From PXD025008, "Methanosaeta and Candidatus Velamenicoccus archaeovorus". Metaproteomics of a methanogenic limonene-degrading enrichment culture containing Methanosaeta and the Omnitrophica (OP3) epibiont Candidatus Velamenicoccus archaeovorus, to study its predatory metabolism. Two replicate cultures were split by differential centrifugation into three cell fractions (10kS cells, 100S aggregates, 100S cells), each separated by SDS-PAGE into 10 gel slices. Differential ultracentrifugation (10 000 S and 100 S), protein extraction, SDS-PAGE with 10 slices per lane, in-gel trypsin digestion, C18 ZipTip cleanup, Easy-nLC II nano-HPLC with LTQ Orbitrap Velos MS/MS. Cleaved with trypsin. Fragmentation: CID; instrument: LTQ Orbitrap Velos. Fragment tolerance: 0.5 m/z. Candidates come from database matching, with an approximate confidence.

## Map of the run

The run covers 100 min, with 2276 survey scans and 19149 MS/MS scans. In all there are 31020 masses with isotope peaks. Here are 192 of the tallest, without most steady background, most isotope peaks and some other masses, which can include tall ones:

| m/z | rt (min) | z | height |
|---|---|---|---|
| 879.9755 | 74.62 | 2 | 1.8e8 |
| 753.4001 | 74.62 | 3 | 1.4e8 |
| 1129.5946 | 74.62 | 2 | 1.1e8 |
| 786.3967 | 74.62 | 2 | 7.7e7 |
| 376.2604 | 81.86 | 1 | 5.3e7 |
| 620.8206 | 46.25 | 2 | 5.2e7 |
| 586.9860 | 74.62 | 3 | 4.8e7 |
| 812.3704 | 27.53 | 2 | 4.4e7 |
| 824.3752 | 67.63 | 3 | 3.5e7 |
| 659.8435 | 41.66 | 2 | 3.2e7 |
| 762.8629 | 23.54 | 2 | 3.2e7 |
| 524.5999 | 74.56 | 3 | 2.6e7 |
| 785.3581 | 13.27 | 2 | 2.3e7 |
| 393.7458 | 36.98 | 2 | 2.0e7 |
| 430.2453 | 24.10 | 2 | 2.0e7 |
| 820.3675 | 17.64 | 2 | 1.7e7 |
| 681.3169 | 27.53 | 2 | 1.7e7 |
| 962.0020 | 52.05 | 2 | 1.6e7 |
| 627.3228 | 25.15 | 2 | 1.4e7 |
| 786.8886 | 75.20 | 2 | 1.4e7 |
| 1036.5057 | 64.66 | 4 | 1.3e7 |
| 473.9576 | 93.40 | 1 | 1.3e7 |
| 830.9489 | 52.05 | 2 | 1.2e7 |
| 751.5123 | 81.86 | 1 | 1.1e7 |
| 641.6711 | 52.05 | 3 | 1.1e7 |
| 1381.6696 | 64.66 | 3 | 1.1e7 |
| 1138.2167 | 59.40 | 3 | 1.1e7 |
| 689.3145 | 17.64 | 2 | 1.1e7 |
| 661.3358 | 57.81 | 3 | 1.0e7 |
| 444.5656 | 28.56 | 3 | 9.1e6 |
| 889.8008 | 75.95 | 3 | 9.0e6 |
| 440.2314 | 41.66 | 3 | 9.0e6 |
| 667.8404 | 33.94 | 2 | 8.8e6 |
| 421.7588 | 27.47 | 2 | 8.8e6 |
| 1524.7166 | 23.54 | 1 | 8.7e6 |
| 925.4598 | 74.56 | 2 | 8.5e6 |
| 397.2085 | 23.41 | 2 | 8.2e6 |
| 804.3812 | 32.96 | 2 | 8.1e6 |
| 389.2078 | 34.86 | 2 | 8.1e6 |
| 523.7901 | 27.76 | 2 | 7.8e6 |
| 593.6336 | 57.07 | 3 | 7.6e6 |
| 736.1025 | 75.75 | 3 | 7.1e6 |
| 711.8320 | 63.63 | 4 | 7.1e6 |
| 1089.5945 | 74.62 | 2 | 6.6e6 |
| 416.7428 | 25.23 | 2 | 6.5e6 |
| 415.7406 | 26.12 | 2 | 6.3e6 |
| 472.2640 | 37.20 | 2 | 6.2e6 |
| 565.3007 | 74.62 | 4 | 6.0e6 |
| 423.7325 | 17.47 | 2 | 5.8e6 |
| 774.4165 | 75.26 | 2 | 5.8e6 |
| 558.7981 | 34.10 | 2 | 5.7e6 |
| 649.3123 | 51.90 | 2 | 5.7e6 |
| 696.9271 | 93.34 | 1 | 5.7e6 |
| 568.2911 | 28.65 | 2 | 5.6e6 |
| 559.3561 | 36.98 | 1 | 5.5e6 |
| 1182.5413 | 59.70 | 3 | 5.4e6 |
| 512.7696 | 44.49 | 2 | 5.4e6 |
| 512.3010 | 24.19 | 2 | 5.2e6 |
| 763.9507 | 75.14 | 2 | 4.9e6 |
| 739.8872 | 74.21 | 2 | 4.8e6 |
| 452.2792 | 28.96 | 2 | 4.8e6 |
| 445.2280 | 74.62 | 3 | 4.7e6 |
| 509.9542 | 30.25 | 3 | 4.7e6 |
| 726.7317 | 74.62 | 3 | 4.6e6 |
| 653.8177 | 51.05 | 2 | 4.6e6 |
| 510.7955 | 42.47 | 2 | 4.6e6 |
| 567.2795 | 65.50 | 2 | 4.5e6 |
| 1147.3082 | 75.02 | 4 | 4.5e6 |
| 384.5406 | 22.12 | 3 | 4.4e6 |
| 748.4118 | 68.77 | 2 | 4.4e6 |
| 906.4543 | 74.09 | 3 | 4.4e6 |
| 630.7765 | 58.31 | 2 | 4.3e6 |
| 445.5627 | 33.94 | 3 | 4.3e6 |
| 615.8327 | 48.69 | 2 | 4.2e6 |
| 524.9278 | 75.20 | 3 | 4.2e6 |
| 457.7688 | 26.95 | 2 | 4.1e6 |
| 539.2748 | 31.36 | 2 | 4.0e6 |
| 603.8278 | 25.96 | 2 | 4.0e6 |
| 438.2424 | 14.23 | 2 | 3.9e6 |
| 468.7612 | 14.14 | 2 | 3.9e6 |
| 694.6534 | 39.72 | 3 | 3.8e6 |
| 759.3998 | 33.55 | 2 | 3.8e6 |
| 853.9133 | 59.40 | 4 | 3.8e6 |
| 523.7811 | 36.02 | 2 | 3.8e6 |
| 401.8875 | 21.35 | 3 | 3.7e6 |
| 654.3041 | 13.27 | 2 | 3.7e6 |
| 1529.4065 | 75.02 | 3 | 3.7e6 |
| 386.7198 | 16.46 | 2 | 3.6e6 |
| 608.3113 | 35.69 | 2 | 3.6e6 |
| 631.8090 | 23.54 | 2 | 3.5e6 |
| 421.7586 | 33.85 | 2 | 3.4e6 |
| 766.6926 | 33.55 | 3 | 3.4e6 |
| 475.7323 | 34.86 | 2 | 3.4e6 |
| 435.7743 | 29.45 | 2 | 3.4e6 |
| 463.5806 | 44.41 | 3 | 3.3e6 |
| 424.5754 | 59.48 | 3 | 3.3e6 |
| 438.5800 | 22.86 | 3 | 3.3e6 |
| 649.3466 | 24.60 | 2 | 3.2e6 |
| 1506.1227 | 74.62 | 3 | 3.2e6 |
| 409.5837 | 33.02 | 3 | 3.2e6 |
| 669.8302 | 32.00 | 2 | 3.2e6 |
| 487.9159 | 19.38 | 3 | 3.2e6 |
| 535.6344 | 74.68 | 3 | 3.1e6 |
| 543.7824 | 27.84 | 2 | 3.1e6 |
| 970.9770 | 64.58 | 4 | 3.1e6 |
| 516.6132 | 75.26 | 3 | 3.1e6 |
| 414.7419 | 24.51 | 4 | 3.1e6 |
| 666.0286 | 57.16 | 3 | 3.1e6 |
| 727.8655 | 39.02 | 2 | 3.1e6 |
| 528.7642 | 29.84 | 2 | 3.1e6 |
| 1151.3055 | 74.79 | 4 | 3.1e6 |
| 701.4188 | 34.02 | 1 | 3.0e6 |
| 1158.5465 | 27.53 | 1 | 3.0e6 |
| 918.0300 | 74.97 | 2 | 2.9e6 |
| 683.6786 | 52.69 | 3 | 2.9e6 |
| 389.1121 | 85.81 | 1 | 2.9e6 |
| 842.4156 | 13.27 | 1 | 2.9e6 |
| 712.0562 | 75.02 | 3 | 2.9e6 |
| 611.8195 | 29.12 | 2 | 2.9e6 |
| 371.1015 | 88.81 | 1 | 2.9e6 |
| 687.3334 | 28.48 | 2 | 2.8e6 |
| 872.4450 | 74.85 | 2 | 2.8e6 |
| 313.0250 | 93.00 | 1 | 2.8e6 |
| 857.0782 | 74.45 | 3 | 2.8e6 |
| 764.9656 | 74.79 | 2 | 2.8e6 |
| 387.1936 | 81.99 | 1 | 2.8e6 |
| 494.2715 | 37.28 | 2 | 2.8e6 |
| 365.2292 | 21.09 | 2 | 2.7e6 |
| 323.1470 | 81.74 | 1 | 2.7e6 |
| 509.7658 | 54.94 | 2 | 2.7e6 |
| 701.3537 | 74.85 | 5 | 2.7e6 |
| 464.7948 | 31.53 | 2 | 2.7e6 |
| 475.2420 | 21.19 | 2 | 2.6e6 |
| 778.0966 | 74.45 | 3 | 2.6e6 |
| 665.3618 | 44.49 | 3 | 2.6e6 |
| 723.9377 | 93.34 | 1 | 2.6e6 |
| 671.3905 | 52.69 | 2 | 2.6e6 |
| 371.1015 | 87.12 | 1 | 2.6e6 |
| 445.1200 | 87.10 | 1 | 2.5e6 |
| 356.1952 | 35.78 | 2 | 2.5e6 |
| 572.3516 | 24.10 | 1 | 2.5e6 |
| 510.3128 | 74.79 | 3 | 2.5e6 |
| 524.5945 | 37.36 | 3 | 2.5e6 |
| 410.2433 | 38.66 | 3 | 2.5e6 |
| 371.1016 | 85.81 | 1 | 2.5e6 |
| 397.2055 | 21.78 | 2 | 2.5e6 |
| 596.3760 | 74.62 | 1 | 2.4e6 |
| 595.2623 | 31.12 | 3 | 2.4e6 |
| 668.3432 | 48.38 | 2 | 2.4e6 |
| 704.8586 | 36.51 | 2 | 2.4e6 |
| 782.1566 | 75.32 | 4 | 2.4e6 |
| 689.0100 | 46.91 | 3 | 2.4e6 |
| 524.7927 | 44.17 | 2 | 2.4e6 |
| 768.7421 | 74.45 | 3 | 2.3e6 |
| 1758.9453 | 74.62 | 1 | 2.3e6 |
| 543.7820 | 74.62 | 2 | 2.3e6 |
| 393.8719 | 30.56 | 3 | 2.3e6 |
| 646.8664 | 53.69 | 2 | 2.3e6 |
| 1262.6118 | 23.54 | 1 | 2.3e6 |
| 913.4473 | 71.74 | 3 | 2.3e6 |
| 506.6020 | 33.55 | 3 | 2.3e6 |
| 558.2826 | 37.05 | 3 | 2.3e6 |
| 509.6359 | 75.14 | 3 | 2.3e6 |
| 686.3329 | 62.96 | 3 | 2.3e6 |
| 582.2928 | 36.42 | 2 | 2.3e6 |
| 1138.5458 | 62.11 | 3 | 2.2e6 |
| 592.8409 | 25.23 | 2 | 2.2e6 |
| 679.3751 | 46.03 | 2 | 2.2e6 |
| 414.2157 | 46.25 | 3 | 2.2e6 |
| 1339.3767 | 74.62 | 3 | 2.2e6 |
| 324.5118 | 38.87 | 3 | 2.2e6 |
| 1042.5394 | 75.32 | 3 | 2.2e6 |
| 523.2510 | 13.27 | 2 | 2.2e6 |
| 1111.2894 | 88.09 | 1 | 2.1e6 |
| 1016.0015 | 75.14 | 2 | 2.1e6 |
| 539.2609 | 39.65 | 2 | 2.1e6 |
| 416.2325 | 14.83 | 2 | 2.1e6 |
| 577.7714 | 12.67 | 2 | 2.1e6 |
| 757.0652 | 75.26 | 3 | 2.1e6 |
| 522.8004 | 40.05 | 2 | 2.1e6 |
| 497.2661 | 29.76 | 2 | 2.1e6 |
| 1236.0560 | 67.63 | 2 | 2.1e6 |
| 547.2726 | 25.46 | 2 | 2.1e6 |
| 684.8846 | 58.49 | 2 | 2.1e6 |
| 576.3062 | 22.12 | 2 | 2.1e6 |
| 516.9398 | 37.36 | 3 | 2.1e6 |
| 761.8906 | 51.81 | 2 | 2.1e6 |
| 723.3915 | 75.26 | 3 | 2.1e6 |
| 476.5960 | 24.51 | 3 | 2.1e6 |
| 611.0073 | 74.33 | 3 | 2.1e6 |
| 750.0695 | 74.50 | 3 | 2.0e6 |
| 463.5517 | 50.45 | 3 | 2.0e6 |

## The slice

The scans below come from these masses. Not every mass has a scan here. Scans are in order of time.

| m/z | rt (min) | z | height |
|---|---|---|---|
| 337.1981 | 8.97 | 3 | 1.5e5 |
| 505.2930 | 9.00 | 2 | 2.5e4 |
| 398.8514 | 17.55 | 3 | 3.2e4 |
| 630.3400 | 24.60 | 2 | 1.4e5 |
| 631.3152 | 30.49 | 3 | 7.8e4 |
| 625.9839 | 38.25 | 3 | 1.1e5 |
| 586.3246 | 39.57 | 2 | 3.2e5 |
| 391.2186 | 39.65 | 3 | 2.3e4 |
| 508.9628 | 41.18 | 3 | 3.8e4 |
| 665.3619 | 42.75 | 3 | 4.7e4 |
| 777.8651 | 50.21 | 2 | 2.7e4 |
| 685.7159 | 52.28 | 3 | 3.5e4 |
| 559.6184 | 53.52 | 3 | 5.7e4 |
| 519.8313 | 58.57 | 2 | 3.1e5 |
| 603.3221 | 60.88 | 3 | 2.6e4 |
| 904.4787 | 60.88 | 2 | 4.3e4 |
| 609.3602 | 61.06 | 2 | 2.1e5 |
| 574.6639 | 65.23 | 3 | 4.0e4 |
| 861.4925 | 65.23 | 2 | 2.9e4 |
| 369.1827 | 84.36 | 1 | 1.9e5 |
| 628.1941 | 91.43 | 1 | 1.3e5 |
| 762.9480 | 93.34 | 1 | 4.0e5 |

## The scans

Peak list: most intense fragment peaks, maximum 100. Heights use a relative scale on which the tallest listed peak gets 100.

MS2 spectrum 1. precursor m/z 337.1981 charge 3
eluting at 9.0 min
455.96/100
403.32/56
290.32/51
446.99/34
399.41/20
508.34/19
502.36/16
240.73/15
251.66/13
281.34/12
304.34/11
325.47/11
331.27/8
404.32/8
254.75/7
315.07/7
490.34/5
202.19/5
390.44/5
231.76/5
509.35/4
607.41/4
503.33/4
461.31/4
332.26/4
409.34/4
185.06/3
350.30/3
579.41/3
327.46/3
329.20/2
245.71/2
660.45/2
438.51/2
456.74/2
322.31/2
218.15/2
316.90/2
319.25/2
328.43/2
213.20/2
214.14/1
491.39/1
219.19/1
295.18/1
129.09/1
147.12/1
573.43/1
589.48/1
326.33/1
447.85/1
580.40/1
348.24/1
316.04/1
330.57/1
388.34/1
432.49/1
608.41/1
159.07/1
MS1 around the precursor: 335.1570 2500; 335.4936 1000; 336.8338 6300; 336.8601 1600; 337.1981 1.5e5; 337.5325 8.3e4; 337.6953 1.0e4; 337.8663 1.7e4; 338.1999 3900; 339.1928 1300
Putative IDs:
  VLHSAVANAK - 0.99
Fragment ions: 202.19 is y4++; 245.71 is b5-H2O++; 251.66 is y5++; 254.75 is b5++; 304.34 is b6++; 350.30 is b3; 399.41 is y8++; 403.32 is y4; 404.32 is y4 13C; 409.34 is a4; 446.99 is y9-H2O++; 455.96 is y9++; 490.34 is b5-H2O; 491.39 is b5-H2O 13C; 502.36 is y5; 503.33 is y5 13C; 508.34 is b5; 509.35 is b5 13C; 607.41 is b6; 608.41 is b6 13C

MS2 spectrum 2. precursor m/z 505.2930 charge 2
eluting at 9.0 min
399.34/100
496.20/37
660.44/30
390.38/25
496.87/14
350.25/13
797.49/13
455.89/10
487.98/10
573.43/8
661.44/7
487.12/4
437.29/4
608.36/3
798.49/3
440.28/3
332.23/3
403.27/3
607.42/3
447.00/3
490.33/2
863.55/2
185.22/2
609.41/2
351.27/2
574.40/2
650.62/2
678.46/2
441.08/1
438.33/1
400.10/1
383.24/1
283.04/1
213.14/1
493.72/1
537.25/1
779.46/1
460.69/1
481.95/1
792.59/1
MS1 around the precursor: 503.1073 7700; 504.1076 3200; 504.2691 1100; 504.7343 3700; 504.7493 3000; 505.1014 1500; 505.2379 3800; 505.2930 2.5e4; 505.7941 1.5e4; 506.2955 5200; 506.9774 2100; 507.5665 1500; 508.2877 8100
The same neutral mass as scan 1, in a different charge state and at about the same time. Recurring here: that scan's b3, b6, y4, y8++ and y9++.
Putative IDs:
  VLHSAVANAK - 0.99
Fragment ions: 350.25 is b3; 351.27 is b3 13C; 390.38 is y8-H2O++; 399.34 is y8++; 403.27 is y4; 437.29 is b4; 438.33 is b4 13C; 447.00 is y9-H2O++; 455.89 is y9++; 490.33 is b5-H2O; 496.20 is precursor-H2O++; 573.43 is y6; 574.40 is y6 13C; 607.42 is b6; 660.44 is y7; 678.46 is b7; 797.49 is y8; 798.49 is y8 13C; 863.55 is b9

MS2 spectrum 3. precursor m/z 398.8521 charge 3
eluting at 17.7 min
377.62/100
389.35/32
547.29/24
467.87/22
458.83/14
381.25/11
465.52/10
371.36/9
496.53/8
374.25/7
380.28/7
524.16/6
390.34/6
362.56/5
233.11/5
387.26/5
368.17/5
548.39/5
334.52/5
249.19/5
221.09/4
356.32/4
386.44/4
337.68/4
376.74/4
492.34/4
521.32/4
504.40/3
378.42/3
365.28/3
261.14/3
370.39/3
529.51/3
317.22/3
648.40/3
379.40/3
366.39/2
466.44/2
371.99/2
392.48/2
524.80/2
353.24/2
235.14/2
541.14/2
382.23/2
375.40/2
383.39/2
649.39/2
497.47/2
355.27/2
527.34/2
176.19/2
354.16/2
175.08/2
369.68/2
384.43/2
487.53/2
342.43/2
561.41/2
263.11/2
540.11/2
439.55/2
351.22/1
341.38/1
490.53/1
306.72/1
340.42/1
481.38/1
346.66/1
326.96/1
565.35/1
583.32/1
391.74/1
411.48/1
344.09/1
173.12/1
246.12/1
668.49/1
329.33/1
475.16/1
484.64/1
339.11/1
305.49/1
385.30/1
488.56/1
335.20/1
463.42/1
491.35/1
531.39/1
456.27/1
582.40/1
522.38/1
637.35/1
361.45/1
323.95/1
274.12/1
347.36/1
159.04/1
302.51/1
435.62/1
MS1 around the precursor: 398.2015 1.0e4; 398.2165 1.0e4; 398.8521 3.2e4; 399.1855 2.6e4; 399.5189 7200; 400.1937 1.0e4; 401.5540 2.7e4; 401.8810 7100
Putative IDs:
  M[Oxidation]IEHM[Oxidation]FGAAR - 0.99
Fragment ions: 233.11 is a2; 317.22 is y3; 374.25 is y4; 375.40 is y4 13C; 458.83 is y8-H2O++; 467.87 is y8++; 521.32 is y5; 522.38 is y5 13C

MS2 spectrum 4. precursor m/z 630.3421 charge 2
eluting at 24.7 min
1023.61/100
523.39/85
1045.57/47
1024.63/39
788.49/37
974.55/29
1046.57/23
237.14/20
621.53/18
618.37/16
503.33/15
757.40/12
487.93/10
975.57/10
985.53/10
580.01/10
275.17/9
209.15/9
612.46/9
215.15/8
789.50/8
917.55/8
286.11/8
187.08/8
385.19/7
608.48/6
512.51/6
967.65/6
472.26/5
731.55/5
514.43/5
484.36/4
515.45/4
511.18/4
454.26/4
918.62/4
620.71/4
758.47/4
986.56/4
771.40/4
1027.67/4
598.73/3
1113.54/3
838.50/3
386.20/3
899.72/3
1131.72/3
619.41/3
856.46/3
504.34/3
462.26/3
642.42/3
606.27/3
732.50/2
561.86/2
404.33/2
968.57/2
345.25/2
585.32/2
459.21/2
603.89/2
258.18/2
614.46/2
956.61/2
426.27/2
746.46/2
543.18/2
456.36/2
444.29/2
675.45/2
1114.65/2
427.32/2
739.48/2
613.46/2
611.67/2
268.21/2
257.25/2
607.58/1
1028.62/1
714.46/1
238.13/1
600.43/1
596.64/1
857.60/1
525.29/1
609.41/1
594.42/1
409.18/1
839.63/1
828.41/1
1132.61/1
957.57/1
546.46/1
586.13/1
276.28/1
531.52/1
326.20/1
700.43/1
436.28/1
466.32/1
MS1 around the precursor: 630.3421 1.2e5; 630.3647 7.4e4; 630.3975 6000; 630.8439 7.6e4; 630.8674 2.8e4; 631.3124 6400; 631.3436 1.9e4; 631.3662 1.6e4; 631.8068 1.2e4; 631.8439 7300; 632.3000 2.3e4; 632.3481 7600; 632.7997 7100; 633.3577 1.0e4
Putative IDs:
  TLAGEGIDVEKK - 0.90
Fragment ions: 187.08 is a2; 215.15 is b2; 275.17 is y2; 286.11 is b3; 404.33 is y3; 454.26 is b5-H2O; 472.26 is b5; 487.93 is y9++; 503.33 is y4; 504.34 is y4 13C; 511.18 is b6-H2O; 523.39 is y10++; 580.01 is y11++; 618.37 is y5; 619.41 is y5 13C; 621.53 is precursor-H2O++; 642.42 is b7; 731.55 is y6; 732.50 is y6 13C; 757.40 is b8; 758.47 is b8 13C; 771.40 is y7-NH3; 788.49 is y7; 789.50 is y7 13C; 838.50 is b9-H2O; 839.63 is b9-H2O 13C; 856.46 is b9; 857.60 is b9 13C; 917.55 is y8; 918.62 is y8 13C; 974.55 is y9; 975.57 is y9 13C; 985.53 is b10; 986.56 is b10 13C; 1045.57 is y10; 1046.57 is y10 13C; 1113.54 is b11; 1114.65 is b11 13C

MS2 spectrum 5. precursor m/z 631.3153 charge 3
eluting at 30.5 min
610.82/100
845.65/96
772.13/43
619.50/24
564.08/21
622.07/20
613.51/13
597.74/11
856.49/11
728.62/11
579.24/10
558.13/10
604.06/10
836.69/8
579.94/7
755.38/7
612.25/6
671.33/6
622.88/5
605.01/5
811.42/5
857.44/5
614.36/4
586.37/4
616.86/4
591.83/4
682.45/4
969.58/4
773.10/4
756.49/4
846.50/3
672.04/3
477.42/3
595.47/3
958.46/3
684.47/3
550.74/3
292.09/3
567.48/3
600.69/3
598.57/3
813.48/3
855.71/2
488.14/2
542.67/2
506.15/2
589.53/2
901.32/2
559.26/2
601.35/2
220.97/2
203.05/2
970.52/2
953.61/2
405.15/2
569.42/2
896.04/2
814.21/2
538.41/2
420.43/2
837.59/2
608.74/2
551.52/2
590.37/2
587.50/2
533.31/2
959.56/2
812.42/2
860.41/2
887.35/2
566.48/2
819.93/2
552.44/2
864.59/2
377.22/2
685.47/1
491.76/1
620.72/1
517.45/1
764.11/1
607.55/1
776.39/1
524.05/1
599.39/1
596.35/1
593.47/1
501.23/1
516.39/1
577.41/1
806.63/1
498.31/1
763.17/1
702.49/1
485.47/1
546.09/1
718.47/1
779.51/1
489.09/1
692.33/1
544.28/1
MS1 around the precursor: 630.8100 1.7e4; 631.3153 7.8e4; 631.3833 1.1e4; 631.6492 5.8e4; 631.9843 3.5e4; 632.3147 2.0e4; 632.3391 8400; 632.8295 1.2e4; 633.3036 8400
Putative IDs:
  TTM[Oxidation]SNALGFGGHNATVVAK - 0.99
Fragment ions: 203.05 is b2; 477.42 is y10++; 558.13 is y17-H2O+++; 564.08 is y17+++; 579.24 is y12++; 597.74 is y18+++; 604.06 is b6-H2O; 605.01 is b6-H2O 13C; 622.07 is b6; 622.88 is b6 13C; 671.33 is y14++; 684.47 is y7-H2O; 685.47 is y7-H2O 13C; 728.62 is y15++; 772.13 is y16++; 836.69 is y17-H2O++; 845.65 is y17++

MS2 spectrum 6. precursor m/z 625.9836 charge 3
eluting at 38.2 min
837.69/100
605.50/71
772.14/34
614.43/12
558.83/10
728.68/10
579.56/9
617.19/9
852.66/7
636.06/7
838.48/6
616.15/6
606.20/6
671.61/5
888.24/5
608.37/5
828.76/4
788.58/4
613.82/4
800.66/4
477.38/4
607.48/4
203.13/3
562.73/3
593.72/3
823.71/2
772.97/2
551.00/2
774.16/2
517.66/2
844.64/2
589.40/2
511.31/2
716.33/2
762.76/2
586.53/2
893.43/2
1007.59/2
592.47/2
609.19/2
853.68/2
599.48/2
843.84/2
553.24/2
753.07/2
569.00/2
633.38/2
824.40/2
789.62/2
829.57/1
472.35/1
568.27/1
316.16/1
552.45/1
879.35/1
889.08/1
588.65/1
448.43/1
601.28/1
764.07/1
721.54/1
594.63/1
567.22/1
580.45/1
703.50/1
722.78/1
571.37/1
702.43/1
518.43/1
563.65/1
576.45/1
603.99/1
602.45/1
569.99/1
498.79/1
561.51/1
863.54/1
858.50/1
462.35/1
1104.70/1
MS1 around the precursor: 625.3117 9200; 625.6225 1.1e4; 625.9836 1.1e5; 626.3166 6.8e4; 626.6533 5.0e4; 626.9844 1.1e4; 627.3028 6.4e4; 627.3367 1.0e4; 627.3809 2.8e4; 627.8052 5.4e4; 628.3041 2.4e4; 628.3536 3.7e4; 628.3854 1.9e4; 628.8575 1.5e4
Compared with scan 5, the neutral mass is about 16.00 Da lighter. Recurring here: that scan's b2, y10++, y12++, y15++ and y16++. Moved by the same mass, divided by the ion's charge: scan 5's b6 to 606.20, y17++ to 837.69, y17+++ to 558.83.
Putative IDs:
  TTMSNALGFGGHNATVVAK - 0.99
Fragment ions: 203.13 is b2; 477.38 is y10++; 551.00 is y11++; 558.83 is y17+++; 579.56 is y12++; 606.20 is b6; 728.68 is y15++; 772.14 is y16++; 837.69 is y17++; 888.24 is y18++

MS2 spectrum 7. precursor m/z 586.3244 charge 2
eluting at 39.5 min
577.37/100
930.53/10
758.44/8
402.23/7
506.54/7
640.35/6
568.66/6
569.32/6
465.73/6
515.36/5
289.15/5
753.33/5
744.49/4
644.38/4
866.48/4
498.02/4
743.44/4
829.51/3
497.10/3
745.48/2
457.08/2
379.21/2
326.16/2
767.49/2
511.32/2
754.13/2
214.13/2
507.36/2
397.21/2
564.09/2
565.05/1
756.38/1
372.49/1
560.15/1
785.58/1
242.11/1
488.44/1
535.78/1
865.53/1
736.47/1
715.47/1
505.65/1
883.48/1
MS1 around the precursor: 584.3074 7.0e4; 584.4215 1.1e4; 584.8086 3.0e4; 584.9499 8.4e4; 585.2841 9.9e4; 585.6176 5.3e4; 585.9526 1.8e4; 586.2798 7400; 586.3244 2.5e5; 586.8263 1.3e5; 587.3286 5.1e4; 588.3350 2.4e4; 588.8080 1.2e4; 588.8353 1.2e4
Putative IDs:
  QITANELLNR - 0.99
Fragment ions: 289.15 is y2; 402.23 is y3; 465.73 is y8++; 515.36 is y4; 577.37 is precursor-H2O++; 640.35 is b6-NH3; 644.38 is y5; 753.33 is b7-NH3; 754.13 is b7-NH3 13C; 758.44 is y6; 829.51 is y7; 866.48 is b8-NH3; 930.53 is y8

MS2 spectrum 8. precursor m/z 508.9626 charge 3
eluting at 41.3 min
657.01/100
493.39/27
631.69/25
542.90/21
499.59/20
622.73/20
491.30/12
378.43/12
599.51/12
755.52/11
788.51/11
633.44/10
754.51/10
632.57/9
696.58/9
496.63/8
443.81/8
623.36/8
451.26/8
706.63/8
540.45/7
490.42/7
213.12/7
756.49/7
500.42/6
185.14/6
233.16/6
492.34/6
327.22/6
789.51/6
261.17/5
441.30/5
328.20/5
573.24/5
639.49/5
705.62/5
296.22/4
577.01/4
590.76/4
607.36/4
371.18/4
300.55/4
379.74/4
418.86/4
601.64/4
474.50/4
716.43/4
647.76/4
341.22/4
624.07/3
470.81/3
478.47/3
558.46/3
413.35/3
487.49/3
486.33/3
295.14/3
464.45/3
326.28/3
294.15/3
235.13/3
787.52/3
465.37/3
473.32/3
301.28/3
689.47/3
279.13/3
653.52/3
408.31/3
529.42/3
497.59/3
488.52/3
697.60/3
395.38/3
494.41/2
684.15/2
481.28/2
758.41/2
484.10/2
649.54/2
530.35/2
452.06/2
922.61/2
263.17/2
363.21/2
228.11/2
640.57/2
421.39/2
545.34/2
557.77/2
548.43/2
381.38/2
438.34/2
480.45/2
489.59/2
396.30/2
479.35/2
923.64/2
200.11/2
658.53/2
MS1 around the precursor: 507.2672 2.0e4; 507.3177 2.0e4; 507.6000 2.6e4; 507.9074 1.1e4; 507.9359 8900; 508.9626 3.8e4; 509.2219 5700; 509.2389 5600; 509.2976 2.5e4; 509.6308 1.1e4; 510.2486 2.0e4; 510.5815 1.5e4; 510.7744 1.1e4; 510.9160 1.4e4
Putative IDs:
  LVDLVVKPNSGLDR - 0.95
Fragment ions: 213.12 is b2; 441.30 is b4; 443.81 is y8++; 493.39 is y9++; 540.45 is b5; 542.90 is y10++; 599.51 is y11++; 639.49 is b6; 640.57 is b6 13C; 657.01 is y12++; 758.41 is y7

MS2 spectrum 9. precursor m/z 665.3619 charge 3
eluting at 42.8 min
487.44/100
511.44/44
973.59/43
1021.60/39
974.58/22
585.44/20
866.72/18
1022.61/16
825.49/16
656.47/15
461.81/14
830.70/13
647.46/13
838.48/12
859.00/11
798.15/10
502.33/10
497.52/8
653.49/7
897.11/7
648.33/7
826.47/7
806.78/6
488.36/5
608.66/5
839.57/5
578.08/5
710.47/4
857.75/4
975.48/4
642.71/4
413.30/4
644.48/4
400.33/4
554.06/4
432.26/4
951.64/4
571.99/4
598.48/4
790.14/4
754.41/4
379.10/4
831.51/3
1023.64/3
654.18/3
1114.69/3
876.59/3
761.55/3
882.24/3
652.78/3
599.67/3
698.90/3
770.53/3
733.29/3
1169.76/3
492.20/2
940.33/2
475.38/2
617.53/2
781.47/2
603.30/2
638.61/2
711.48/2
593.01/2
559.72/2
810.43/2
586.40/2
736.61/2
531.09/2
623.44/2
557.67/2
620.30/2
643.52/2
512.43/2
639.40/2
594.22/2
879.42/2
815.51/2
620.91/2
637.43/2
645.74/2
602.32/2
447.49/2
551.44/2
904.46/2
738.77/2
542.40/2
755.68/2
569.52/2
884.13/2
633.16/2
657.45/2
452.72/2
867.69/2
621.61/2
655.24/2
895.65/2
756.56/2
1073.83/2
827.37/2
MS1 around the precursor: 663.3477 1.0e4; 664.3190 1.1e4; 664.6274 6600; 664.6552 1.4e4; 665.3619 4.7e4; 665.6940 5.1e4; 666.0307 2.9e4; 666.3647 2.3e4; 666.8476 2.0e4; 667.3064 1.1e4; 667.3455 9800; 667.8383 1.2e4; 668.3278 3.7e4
Putative IDs:
  GEGRPAVSAPVPDYVVPGVK - 0.98
Fragment ions: 461.81 is b10++; 487.44 is y9++; 502.33 is b11-H2O++; 511.44 is b11++; 585.44 is y11++; 598.48 is y6; 754.41 is b8; 761.55 is y7; 798.15 is y16++ or b16++; 825.49 is b9; 826.47 is b9 13C; 876.59 is y8; 973.59 is y9; 974.58 is y9 13C; 1021.60 is b11; 1022.61 is b11 13C; 1169.76 is y11

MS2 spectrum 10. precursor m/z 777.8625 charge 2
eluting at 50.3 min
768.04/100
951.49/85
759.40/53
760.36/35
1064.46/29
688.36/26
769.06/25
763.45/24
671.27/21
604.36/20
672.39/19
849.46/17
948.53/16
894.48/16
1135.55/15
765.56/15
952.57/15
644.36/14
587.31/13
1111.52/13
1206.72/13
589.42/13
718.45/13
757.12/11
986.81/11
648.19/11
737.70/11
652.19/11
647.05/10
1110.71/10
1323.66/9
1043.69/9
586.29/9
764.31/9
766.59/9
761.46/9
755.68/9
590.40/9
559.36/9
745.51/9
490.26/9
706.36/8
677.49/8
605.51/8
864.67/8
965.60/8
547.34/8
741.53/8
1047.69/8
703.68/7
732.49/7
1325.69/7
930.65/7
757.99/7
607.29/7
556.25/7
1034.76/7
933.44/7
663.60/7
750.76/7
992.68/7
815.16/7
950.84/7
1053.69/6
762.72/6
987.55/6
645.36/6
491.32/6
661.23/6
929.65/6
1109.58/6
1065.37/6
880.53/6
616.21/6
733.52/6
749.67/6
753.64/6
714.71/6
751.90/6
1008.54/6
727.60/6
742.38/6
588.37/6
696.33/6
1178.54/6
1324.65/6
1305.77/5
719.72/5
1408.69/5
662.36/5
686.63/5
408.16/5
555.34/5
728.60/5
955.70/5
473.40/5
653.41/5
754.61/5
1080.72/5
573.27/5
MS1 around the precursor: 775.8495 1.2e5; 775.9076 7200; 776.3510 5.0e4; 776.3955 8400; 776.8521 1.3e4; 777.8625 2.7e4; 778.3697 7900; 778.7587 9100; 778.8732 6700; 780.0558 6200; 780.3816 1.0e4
Putative IDs:
  NSFAALGMDTDTVGR - 0.99
Fragment ions: 473.40 is b5-H2O; 491.32 is b5; 547.34 is y5; 586.29 is b6-H2O; 587.31 is b6-NH3; 588.37 is b6-NH3 13C; 604.36 is b6; 605.51 is b6 13C; 644.36 is b7-NH3; 645.36 is b7-NH3 13C; 677.49 is y13++; 763.45 is y7; 764.31 is y7 13C; 894.48 is y8; 933.44 is y9-H2O; 951.49 is y9; 952.57 is y9 13C; 1008.54 is b10; 1064.46 is y10; 1065.37 is y10 13C; 1135.55 is y11; 1206.72 is y12; 1323.66 is b13; 1324.65 is b13 13C

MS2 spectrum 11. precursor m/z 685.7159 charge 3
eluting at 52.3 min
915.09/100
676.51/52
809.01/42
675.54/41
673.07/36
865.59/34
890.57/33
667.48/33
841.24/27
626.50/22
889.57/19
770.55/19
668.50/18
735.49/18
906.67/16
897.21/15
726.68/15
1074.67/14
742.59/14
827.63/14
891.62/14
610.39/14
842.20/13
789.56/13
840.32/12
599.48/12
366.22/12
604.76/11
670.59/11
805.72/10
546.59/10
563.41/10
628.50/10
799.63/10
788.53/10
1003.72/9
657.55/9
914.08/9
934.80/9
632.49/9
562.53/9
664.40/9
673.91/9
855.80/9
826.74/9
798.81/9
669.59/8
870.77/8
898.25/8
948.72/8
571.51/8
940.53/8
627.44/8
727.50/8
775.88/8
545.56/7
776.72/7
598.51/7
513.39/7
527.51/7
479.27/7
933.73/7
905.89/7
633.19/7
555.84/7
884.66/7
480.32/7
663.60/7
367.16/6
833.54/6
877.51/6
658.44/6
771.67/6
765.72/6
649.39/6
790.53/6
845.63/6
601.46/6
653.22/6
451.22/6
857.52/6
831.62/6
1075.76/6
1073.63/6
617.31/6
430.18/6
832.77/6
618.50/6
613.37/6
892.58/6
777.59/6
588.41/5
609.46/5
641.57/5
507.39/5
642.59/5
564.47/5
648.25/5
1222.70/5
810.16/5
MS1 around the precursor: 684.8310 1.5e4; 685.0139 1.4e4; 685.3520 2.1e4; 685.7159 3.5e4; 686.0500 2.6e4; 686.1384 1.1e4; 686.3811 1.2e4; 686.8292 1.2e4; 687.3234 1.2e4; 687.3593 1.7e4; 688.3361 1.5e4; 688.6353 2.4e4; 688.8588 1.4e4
Putative IDs:
  IIVLFNSASGPGRDPGLVSR - 0.98
Fragment ions: 527.51 is y10++; 555.84 is y11++; 599.48 is y12++; 610.39 is y6-H2O or y18+++; 628.50 is y6; 735.49 is y15++; 809.01 is y16++; 865.59 is y17++; 915.09 is y18++

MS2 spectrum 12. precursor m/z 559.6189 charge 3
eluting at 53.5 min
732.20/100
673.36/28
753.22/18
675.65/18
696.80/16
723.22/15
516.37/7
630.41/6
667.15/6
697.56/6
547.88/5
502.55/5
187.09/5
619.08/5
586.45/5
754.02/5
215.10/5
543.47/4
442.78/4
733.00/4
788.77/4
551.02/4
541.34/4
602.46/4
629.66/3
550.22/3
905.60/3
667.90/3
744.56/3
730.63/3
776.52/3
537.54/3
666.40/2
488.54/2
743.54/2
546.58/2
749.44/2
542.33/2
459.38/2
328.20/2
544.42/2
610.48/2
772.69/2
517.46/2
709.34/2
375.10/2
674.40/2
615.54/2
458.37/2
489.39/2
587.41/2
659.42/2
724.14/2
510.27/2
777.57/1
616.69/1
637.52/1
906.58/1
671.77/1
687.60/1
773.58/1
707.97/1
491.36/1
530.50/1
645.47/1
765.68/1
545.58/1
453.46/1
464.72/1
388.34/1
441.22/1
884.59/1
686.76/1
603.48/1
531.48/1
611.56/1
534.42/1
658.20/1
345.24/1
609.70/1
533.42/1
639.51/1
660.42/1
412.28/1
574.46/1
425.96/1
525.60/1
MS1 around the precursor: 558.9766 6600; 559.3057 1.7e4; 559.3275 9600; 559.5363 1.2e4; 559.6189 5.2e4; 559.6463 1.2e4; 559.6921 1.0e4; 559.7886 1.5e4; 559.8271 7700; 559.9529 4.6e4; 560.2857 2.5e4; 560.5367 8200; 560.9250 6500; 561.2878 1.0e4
Putative IDs:
  DVLLKEETYYFEK - 0.95
Fragment ions: 187.09 is a2; 215.10 is b2; 328.20 is b3; 586.45 is y4; 587.41 is y4 13C; 675.65 is y10++; 723.22 is y11-H2O++ or y11-NH3++; 732.20 is y11++; 749.44 is y5

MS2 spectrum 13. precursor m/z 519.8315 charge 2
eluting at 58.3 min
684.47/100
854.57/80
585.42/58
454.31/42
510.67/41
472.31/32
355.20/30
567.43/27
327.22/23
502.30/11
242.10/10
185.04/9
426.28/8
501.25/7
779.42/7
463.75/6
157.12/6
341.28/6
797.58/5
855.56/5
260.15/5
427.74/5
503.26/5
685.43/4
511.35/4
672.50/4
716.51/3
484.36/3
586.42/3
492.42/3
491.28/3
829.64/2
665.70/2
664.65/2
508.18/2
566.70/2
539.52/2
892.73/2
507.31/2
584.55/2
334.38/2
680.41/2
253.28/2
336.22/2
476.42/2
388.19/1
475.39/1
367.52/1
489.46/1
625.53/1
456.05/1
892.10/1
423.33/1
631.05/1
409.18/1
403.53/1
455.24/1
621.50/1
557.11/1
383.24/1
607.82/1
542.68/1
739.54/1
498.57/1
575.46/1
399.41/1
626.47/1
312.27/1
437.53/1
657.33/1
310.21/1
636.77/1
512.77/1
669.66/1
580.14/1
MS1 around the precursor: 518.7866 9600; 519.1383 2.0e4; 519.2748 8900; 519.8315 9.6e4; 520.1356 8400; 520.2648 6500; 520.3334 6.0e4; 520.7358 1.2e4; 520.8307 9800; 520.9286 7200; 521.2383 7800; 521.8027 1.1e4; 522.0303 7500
Putative IDs:
  AIGLVIPDLK - 0.99
Fragment ions: 157.12 is a2; 185.04 is b2; 242.10 is b3; 260.15 is y2; 327.22 is a4; 355.20 is b4; 426.28 is a5; 427.74 is y8++; 454.31 is b5; 472.31 is y4; 484.36 is y9++; 510.67 is precursor-H2O++; 567.43 is b6; 585.42 is y5; 586.42 is y5 13C; 684.47 is y6; 685.43 is y6 13C; 797.58 is y7; 854.57 is y8; 855.56 is y8 13C

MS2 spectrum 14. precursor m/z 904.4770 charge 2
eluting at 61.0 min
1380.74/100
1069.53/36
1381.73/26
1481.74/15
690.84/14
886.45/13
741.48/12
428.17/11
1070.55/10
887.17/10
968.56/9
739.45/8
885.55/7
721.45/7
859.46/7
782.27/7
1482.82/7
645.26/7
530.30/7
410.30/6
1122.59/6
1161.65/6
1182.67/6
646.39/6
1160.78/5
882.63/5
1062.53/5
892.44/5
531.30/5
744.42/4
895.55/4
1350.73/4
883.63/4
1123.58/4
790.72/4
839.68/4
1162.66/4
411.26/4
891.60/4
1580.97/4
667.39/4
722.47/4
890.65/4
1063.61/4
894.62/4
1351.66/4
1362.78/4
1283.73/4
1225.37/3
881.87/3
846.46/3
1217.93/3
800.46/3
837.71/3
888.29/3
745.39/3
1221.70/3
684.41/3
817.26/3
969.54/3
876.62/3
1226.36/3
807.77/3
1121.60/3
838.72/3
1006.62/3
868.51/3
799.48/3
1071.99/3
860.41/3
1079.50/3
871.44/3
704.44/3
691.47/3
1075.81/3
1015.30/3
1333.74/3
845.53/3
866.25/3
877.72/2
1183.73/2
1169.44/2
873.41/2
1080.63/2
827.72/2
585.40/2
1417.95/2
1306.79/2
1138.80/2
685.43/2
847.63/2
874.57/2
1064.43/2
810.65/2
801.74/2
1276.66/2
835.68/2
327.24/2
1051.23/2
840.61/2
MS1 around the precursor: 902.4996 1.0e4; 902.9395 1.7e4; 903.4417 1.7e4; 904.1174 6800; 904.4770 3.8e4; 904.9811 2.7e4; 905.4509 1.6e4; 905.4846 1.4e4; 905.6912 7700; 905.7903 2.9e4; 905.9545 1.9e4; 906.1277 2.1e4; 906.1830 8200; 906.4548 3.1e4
Putative IDs:
  INVTPTITADDYIIMK - 0.99
Fragment ions: 327.24 is b3; 410.30 is b4-H2O; 428.17 is b4; 667.39 is y5; 690.84 is y12++; 721.45 is b7-H2O; 739.45 is b7; 741.48 is y13++; 968.56 is y8; 969.54 is y8 13C; 1069.53 is y9; 1070.55 is y9 13C; 1182.67 is y10; 1183.73 is y10 13C; 1276.66 is a12; 1283.73 is y11; 1362.78 is y12-H2O; 1380.74 is y12; 1381.73 is y12 13C; 1481.74 is y13; 1482.82 is y13 13C

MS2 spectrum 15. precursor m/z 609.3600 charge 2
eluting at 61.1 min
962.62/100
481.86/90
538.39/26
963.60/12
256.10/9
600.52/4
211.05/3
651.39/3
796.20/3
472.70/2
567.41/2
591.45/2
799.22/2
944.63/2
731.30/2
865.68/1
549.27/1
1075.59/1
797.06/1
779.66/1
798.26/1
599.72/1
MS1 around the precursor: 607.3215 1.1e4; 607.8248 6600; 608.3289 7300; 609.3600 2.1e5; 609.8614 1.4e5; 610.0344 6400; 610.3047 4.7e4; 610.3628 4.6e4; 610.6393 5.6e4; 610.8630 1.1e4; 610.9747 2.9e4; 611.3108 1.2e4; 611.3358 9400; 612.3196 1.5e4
Putative IDs:
  AAIPTIDYILK - 0.90
Fragment ions: 256.10 is b3; 472.70 is y8-H2O++; 481.86 is y8++; 538.39 is y9++; 567.41 is b6; 600.52 is precursor-H2O++; 651.39 is y5; 944.63 is y8-H2O; 962.62 is y8; 963.60 is y8 13C

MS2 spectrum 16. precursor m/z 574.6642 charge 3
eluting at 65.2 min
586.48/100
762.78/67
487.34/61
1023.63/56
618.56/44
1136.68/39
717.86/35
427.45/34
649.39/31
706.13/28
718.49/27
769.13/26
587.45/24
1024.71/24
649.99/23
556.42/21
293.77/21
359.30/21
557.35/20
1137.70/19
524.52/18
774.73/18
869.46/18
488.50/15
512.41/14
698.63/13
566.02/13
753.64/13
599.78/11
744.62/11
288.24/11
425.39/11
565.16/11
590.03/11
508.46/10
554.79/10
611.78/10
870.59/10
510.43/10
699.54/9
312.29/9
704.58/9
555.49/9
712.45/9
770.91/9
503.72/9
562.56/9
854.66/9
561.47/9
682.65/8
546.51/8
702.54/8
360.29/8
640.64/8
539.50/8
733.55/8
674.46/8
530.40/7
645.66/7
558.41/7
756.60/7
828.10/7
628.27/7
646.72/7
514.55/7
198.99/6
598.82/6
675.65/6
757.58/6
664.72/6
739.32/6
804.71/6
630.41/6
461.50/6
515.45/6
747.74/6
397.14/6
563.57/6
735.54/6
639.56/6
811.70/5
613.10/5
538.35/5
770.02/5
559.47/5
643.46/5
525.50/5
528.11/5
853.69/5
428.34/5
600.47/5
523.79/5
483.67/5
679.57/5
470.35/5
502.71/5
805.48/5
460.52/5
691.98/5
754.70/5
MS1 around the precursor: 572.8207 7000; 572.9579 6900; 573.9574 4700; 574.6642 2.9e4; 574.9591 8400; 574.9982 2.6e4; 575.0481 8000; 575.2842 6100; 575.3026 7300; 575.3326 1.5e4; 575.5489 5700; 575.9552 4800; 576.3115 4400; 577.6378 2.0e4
Putative IDs:
  VVLIVDDDPGIVQALR - 0.99
Fragment ions: 288.24 is y2; 293.77 is y5++; 312.29 is b3; 359.30 is y3; 425.39 is b4; 427.45 is y8++; 470.35 is y4-NH3; 487.34 is y4; 488.50 is y4 13C; 512.41 is b10++; 524.52 is b5; 525.50 is b5 13C; 586.48 is y5; 587.45 is y5 13C; 599.78 is y11++; 618.56 is b12++; 639.56 is b6; 649.39 is y12++; 682.65 is b13++; 699.54 is y6; 706.13 is y13++; 717.86 is b14++; 753.64 is y14-H2O++; 756.60 is y7; 762.78 is y14++; 774.73 is b15++; 853.69 is y8; 869.46 is b8; 870.59 is b8 13C; 1023.63 is b10; 1024.71 is b10 13C; 1136.68 is b11; 1137.70 is b11 13C

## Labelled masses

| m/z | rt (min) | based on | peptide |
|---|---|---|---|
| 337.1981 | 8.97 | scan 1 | VLHSAVANAK |
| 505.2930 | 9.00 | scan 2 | VLHSAVANAK |
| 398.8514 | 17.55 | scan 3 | M[Oxidation]IEHM[Oxidation]FGAAR |
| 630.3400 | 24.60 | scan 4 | TLAGEGIDVEKK |
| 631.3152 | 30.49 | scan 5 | TTM[Oxidation]SNALGFGGHNATVVAK |
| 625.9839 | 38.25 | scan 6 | TTMSNALGFGGHNATVVAK |
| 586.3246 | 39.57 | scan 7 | QITANELLNR |
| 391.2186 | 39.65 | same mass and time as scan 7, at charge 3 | QITANELLNR |
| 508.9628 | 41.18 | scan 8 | LVDLVVKPNSGLDR |
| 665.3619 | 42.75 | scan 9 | GEGRPAVSAPVPDYVVPGVK |
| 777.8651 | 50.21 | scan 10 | NSFAALGMDTDTVGR |
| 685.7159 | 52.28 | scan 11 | IIVLFNSASGPGRDPGLVSR |
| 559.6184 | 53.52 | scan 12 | DVLLKEETYYFEK |
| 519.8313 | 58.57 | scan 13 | AIGLVIPDLK |
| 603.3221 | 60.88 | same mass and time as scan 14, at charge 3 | INVTPTITADDYIIMK |
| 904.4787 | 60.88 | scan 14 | INVTPTITADDYIIMK |
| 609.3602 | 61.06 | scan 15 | AAIPTIDYILK |
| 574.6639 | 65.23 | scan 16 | VVLIVDDDPGIVQALR |
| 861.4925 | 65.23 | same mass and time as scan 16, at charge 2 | VVLIVDDDPGIVQALR |
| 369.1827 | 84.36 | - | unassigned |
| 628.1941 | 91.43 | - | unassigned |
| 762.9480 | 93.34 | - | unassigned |